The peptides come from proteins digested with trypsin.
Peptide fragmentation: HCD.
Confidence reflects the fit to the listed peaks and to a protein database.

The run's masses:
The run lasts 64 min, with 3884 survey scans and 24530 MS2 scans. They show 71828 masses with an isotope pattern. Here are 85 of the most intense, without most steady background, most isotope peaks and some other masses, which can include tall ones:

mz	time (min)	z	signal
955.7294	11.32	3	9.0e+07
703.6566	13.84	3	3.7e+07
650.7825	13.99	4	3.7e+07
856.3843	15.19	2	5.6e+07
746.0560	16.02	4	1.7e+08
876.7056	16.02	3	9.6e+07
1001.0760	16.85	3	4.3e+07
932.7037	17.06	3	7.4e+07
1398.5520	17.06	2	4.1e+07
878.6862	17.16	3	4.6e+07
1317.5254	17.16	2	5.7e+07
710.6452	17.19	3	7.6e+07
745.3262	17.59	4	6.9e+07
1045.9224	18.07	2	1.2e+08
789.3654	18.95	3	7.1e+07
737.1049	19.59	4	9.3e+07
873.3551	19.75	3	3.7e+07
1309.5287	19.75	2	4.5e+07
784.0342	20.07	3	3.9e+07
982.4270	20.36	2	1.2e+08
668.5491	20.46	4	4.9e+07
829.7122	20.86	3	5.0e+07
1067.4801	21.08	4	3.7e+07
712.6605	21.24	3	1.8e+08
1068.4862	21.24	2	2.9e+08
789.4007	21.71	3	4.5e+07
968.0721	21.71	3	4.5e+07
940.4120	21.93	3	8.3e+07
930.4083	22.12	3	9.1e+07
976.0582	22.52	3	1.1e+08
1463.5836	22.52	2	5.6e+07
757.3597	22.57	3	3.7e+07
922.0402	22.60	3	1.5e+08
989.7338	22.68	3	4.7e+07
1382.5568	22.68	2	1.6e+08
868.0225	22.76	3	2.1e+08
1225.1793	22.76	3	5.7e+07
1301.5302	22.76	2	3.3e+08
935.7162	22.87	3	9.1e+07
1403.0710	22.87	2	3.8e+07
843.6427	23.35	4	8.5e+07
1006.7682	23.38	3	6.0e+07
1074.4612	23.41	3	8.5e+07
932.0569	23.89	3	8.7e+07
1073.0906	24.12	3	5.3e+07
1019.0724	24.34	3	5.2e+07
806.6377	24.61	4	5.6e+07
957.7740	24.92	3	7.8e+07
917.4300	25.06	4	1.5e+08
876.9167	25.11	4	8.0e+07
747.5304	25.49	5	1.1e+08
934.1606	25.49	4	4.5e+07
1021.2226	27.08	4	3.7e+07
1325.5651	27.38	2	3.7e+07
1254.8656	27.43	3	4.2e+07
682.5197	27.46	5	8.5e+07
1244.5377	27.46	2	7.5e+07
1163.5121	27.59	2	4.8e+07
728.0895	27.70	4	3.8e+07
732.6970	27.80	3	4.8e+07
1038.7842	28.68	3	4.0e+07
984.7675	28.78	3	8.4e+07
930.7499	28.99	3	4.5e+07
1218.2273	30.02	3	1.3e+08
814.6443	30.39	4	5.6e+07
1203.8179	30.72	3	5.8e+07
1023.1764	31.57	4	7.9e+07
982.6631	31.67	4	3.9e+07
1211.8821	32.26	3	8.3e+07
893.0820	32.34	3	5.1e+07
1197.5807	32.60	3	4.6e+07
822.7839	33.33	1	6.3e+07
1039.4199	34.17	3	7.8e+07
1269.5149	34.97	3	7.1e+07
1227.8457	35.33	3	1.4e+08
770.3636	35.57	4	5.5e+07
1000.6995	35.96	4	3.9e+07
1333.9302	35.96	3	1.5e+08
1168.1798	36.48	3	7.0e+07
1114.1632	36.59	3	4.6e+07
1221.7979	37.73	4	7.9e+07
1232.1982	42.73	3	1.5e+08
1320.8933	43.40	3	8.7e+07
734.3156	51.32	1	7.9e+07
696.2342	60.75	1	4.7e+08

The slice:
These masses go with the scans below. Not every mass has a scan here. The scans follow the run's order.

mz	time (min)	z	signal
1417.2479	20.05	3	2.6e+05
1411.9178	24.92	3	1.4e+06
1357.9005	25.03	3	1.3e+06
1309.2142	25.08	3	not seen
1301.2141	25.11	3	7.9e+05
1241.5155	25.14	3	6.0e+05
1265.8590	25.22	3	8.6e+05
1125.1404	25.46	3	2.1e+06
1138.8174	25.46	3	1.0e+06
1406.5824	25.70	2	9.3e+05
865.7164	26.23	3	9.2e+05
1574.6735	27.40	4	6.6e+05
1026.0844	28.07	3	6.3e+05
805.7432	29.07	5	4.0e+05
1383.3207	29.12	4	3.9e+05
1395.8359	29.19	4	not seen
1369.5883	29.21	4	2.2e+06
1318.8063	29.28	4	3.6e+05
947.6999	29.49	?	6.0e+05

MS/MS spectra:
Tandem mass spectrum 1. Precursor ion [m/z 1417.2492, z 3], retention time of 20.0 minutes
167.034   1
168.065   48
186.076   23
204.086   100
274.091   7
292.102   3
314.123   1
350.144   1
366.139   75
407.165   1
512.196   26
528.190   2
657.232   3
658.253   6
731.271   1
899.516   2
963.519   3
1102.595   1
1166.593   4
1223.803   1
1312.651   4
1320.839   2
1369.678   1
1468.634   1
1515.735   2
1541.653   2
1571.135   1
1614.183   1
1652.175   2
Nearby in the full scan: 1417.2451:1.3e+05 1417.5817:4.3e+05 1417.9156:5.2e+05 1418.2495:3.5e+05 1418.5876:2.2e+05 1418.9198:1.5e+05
Rank 1: not identified

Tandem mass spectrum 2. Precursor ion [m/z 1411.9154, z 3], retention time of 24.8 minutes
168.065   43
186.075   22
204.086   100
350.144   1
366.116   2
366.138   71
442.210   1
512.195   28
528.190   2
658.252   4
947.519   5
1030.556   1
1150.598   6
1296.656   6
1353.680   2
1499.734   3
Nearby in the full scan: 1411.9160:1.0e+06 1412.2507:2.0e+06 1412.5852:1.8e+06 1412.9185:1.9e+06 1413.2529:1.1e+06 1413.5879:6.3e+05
Rank 1: no confident match

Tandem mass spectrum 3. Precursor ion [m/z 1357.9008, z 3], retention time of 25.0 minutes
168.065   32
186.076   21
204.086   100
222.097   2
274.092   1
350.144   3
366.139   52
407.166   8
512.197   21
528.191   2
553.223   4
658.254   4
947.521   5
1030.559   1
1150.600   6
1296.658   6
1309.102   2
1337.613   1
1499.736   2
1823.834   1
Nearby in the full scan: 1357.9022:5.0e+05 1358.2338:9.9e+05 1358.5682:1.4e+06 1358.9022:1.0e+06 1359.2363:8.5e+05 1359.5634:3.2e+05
Rank 1: unidentified

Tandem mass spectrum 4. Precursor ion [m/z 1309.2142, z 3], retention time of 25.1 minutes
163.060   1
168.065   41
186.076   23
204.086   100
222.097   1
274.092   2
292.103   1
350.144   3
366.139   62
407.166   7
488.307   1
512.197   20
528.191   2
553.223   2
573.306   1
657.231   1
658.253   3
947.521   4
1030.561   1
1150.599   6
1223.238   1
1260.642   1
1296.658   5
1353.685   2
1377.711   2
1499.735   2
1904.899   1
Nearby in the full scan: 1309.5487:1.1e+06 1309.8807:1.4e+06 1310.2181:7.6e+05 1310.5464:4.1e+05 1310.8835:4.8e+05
Rank 1: NMTLLVEK, glycosylated (about 2977 Da of glycan, composition uncertain), taking the precursor as the M+1 isotope peak
Confidence in the match: 90%
Competing matches: none found
Identified fragments:
oxonium HexNAc-2H2O 168.07
oxonium HexNAc-H2O 186.08
oxonium HexNAc 204.09
oxonium NeuAc-H2O 274.09
oxonium NeuAc 292.10
oxonium HexHexNAc 366.14
y(4)+ 488.31
oxonium HexHexNAcFuc 512.20
oxonium Hex2HexNAc 528.19
b(5)+ 573.31
oxonium HexHexNAcNeuAc 657.23
Y0+ 947.52
Y1+ 1150.60
Y1+Fuc+ 1296.66
Y2+ 1353.69
Y2+Fuc+ 1499.74

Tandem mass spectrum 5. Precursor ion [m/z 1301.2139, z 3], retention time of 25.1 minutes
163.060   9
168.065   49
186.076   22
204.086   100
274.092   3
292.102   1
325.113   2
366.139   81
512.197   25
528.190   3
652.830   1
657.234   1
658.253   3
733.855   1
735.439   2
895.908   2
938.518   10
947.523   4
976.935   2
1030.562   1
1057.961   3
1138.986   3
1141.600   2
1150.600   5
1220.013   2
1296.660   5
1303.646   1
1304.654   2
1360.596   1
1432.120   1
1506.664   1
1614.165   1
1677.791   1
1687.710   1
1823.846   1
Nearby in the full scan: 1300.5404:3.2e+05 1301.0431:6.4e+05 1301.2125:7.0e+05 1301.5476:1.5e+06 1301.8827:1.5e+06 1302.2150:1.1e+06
Rank 1: no peptide assigned

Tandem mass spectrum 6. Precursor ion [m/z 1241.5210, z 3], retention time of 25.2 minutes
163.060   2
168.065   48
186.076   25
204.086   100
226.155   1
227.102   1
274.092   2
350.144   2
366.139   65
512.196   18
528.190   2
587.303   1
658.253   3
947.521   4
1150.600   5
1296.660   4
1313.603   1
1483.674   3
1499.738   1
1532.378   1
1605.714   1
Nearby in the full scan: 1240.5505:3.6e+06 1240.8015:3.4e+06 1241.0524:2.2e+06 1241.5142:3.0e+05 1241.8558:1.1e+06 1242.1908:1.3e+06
Rank 1: not identified

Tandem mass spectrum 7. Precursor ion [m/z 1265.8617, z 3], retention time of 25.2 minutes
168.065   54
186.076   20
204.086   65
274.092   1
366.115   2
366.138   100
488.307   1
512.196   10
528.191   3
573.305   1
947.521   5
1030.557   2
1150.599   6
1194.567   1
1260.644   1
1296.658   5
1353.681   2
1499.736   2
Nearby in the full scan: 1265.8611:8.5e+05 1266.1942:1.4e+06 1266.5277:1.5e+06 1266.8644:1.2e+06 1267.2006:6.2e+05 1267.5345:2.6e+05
Rank 1: NMTLLVEK with an N-glycan of about 2848 Da, composition not settled
Confidence in the match: 90%
Competing matches: none found
Identified fragments:
oxonium HexNAc-2H2O 168.07
oxonium HexNAc-H2O 186.08
oxonium HexNAc 204.09
oxonium HexHexNAc 366.14
y(4)+ 488.31
oxonium HexHexNAcFuc 512.20
oxonium Hex2HexNAc 528.19
b(5)+ 573.31
Y0+ 947.52
Y1+ 1150.60
Y1+Fuc+ 1296.66
Y2+ 1353.68
Y2+Fuc+ 1499.74

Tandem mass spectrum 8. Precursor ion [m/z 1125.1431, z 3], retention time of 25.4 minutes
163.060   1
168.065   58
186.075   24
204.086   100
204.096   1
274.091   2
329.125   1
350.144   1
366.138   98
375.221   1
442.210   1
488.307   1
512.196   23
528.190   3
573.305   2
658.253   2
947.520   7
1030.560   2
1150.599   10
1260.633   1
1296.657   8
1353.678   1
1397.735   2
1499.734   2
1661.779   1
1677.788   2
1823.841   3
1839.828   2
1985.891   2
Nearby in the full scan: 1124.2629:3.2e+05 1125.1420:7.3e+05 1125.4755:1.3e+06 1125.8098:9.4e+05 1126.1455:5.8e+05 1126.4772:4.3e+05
Rank 1: NMTLLVEK carrying about 2426 Da of N-glycan of unsettled composition
Confidence in the match: 90%
Competing matches: none found
Identified fragments:
oxonium HexNAc-2H2O 168.07
oxonium HexNAc-H2O 186.08
oxonium HexNAc 204.09
b(3)-H2O+ 329.13
oxonium HexHexNAc 366.14
y(3)+ 375.22
b(4)-H2O+ 442.21
y(4)+ 488.31
oxonium HexHexNAcFuc 512.20
oxonium Hex2HexNAc 528.19
b(5)+ 573.31
Y0+ 947.52
Y1+ 1150.60
Y1+Fuc+ 1296.66
Y2+ 1353.68
Y2+Fuc+ 1499.73
Y4+ 1677.79
Y5+ 1839.83

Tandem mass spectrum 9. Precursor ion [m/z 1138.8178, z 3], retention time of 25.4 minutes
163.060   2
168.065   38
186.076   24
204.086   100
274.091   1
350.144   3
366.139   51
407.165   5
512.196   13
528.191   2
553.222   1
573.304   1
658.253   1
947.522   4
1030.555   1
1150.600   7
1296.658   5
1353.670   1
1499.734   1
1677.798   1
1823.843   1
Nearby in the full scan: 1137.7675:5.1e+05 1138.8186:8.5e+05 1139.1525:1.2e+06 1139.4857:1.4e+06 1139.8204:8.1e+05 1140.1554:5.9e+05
Rank 1: no reliable match

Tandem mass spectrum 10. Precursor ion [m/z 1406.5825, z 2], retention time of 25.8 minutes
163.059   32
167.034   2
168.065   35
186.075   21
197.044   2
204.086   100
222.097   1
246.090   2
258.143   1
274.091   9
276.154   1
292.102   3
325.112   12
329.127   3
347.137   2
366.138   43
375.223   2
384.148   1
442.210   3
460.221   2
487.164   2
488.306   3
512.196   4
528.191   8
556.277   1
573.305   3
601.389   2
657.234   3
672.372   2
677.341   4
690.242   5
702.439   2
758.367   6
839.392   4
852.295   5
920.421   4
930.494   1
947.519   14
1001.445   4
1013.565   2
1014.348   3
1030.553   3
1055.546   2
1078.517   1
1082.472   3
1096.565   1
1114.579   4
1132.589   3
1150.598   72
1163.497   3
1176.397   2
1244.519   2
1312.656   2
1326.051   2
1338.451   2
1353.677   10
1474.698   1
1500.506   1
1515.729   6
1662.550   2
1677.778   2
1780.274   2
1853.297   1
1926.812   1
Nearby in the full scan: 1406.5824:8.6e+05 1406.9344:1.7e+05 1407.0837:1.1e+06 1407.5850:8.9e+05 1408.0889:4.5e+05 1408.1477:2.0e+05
Rank 1: NMTLLVEK, glycosylated (about 1865 Da of glycan, composition uncertain)
Confidence in the match: 90%
Competing matches: none found
Identified fragments:
oxonium HexNAc-2H2O 168.07
oxonium HexNAc-H2O 186.08
oxonium HexNAc 204.09
b(2)+ 246.09
y(2)-H2O+ 258.14
y(2)+ 276.15
b(3)-H2O+ 329.13
b(3)+ 347.14
oxonium HexHexNAc 366.14
y(3)+ 375.22
b(4)-H2O+ 442.21
b(4)+ 460.22
y(4)+ 488.31
oxonium Hex2HexNAc 528.19
b(5)-NH3+ 556.28
b(5)+ 573.31
y(5)+ 601.39
b(6)+ 672.37
Y2++ 677.34
y(6)+ 702.44
Y3++ 758.37
Y4++ 839.39
Y5++ 920.42
Y0+ 947.52
Y1+ 1150.60
Y2+ 1353.68
Y3+ 1515.73
Y4+ 1677.78

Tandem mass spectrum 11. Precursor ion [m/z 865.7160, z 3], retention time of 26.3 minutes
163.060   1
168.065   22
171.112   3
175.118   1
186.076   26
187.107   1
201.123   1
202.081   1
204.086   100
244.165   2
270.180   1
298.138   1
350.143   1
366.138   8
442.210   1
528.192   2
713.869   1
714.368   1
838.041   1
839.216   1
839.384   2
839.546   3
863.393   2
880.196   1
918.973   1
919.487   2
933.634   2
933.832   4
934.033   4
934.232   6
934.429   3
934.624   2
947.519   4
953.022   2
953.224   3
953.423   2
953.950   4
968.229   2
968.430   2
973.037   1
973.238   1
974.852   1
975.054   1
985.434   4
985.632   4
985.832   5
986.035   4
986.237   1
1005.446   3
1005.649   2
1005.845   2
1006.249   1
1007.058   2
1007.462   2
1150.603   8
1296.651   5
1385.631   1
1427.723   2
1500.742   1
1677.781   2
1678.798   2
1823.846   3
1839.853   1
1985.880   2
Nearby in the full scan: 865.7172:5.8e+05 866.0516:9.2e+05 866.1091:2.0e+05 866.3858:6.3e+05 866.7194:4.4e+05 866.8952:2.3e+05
Rank 1: no reliable match

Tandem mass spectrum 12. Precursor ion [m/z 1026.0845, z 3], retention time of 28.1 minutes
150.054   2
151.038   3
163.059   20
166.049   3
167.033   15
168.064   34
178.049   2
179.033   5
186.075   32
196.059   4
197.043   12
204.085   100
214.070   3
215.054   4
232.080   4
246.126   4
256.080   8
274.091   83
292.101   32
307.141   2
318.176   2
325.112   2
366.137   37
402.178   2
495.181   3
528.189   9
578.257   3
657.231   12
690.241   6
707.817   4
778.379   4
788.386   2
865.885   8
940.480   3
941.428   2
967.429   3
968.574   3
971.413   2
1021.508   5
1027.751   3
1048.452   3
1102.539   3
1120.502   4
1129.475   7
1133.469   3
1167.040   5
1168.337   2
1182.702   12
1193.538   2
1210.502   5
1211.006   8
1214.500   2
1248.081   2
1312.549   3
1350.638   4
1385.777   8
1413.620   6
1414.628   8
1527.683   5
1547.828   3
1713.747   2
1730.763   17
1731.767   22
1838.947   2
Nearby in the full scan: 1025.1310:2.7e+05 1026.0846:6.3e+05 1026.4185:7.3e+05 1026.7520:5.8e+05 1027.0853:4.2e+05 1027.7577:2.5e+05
Rank 1: C(+57.02)IQAN(+1548.54)YSLMENGK
Confidence in the match: 90%
Competing matches: none found
Identified fragments:
oxonium HexNAc-2H2O 168.06
oxonium HexNAc-H2O 186.08
oxonium HexNAc 204.09
a(2)+ 246.13
oxonium NeuAc-H2O 274.09
oxonium NeuAc 292.10
y(3)+ 318.18
oxonium HexHexNAc 366.14
b(3)+ 402.18
oxonium Hex2HexNAc 528.19
y(5)+ 578.26
oxonium HexHexNAcNeuAc 657.23
y(7)+ 778.38
Y1++ 865.89
y(8)+ 941.43
Y2++ 967.43
Y3++ 1048.45
Y4++ 1129.48
b(10)+ 1210.50
y(12)-NH3+ 1350.64
Y0+ 1527.68
Y1+ 1730.76
Y1+ M+1 1731.77

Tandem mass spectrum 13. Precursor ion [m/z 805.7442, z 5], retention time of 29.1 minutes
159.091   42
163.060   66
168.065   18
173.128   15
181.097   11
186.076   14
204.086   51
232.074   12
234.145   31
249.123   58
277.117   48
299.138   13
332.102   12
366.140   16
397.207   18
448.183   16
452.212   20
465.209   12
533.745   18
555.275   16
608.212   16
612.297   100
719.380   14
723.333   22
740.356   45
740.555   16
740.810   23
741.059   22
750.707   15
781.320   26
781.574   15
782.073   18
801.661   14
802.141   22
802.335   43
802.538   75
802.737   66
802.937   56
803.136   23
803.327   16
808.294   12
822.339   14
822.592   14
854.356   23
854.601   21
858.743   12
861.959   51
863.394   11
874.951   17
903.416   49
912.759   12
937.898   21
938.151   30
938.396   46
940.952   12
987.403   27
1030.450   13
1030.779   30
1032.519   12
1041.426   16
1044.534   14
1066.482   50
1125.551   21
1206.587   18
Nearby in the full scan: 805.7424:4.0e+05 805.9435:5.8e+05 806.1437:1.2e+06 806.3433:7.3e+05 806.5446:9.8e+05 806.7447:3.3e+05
Rank 1: FEGNC(+57.02)AEQDGSGWWM(+15.99)NKC(+57.02)HAGHLNGVYYQGGTYSK
Confidence in the match: 85%
Competing matches: none found
Identified fragments:
immonium W 159.09
y(2)+ 234.15
a(2)+ 249.12
b(2)+ 277.12
int GNC(+57.02) 332.10
y(3)+ 397.21
b(4)+ 448.18
y(8)++ 452.21
y(9)++ 533.75
y(5)+ 555.28
b(5)+ 608.21
y(6)+ 612.30
y(7)-NH3+ 723.33
y(7)+ 740.36
p-H2O^5 802.14
p-NH3^5 802.34
p-NH3^5 M+1 802.54
p-NH3^5 M+2 802.74
p-NH3^5 M+3 802.94
b(7)+ 808.29
y(8)+ 903.42
y(27)+++ 1030.45
y(27)+++ M+1 1030.78
b(27)+++ 1041.43
y(9)+ 1066.48

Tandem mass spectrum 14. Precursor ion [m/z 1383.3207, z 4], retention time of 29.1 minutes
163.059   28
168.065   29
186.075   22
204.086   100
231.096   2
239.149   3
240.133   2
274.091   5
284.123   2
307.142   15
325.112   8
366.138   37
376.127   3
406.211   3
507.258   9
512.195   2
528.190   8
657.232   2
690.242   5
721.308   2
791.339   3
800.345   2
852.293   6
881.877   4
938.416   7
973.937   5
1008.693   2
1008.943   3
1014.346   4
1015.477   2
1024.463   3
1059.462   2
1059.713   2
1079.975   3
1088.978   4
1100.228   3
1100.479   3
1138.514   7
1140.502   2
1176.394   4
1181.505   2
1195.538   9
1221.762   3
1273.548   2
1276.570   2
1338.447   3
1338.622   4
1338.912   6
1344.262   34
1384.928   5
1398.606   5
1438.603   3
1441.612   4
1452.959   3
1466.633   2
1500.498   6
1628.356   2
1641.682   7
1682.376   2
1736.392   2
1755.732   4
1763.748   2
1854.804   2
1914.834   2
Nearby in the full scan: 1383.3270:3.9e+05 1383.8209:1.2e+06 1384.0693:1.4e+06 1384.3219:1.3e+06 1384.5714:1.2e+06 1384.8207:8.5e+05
Rank 1: C(+57.02)SQKPVTHC(+57.02)VEDGTYLATEVNPADTC(+57.02)C(+57.02)NITVC(+57.02)K, glycosylated (about 1703 Da of glycan, composition uncertain)
Confidence in the match: 90%
Competing matches: none found
Identified fragments:
oxonium HexNAc-2H2O 168.07
oxonium HexNAc-H2O 186.08
oxonium HexNAc 204.09
int TE 231.10
int PAD 284.12
y(2)+ 307.14
oxonium HexHexNAc 366.14
b(3)+ 376.13
y(3)+ 406.21
y(4)+ 507.26
oxonium Hex2HexNAc 528.19
b(12)++ 721.31
b(14)-H2O++ 791.34
b(14)++ 800.35
b(15)++ 881.88
b(16)++ 938.42
b(17)++ 973.94
b(18)++ 1024.46
b(19)-H2O++ 1079.98
b(19)++ 1088.98
b(20)++ 1138.51
b(21)++ 1195.54
Y0+++ 1276.57
Y1+++ 1344.26
y(12)+ 1438.60
b(12)+ 1441.61

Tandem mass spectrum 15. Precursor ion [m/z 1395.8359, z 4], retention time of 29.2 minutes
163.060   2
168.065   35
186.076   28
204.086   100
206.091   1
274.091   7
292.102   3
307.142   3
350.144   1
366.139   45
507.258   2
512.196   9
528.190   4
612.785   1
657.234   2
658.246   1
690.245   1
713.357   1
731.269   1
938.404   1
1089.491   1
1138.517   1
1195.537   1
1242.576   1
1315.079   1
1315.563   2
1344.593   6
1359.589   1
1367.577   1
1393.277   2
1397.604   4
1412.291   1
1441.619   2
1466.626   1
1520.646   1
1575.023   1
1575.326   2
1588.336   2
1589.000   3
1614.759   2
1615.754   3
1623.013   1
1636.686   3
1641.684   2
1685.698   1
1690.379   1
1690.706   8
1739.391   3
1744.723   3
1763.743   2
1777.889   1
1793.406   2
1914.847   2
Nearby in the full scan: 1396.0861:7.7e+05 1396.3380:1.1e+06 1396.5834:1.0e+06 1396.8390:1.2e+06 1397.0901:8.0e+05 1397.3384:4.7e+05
Rank 1: not identified

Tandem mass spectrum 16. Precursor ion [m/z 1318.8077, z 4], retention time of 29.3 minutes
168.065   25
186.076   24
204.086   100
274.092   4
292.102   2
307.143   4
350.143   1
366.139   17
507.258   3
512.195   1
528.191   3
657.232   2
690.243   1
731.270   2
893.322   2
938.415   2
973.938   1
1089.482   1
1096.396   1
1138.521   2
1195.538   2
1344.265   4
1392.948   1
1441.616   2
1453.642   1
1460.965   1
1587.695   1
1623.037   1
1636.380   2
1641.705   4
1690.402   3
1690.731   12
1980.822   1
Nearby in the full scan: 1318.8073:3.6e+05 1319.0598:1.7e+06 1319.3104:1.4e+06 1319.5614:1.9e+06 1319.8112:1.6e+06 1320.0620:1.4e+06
Rank 1: C(+57.02)SQKPVTHC(+57.02)VEDGTYLATEVNPADTC(+57.02)C(+57.02)NITVC(+57.02)K with an N-glycan of about 1445 Da, composition not settled
Confidence in the match: 90%
Competing matches: none found
Identified fragments:
oxonium HexNAc-2H2O 168.07
oxonium HexNAc-H2O 186.08
oxonium HexNAc 204.09
y(2)+ 307.14
oxonium HexHexNAc 366.14
y(4)+ 507.26
oxonium HexHexNAcFuc 512.20
oxonium Hex2HexNAc 528.19
b(16)++ 938.42
b(17)++ 973.94
b(20)++ 1138.52
b(21)++ 1195.54
Y1+++ 1344.27
Y1+Fuc+++ 1392.95
b(12)+ 1441.62

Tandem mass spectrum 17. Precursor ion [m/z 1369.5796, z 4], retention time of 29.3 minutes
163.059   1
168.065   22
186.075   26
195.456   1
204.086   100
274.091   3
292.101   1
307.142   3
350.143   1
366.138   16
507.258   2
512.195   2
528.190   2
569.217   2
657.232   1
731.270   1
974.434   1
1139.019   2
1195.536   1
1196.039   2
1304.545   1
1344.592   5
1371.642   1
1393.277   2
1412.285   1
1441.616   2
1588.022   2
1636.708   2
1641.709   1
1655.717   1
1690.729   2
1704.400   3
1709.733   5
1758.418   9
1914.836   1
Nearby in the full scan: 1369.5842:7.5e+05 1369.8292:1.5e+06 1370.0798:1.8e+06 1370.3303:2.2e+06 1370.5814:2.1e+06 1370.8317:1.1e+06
Rank 1: no reliable match

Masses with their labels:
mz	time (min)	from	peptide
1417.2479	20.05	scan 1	unknown
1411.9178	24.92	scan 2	unknown
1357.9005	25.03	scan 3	unknown
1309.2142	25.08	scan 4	NMTLLVEK with an N-glycan of about 2977 Da, composition not settled, taking the precursor as the M+1 isotope peak
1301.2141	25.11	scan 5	unknown
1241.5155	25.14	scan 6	unknown
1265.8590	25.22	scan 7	NMTLLVEK, glycosylated (about 2848 Da of glycan, composition uncertain)
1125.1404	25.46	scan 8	NMTLLVEK plus an N-glycan near 2426 Da; its composition is open
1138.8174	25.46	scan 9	unknown
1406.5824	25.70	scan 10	NMTLLVEK carrying about 1865 Da of N-glycan of unsettled composition
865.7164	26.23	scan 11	unknown
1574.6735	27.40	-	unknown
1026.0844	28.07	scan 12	C(+57.02)IQAN(+1548.54)YSLMENGK
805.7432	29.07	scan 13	FEGNC(+57.02)AEQDGSGWWM(+15.99)NKC(+57.02)HAGHLNGVYYQGGTYSK
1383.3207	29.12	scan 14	C(+57.02)SQKPVTHC(+57.02)VEDGTYLATEVNPADTC(+57.02)C(+57.02)NITVC(+57.02)K, glycosylated (about 1703 Da of glycan, composition uncertain)
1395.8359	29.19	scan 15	unknown
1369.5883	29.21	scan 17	unknown
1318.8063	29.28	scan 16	C(+57.02)SQKPVTHC(+57.02)VEDGTYLATEVNPADTC(+57.02)C(+57.02)NITVC(+57.02)K with an N-glycan of about 1445 Da, composition not settled
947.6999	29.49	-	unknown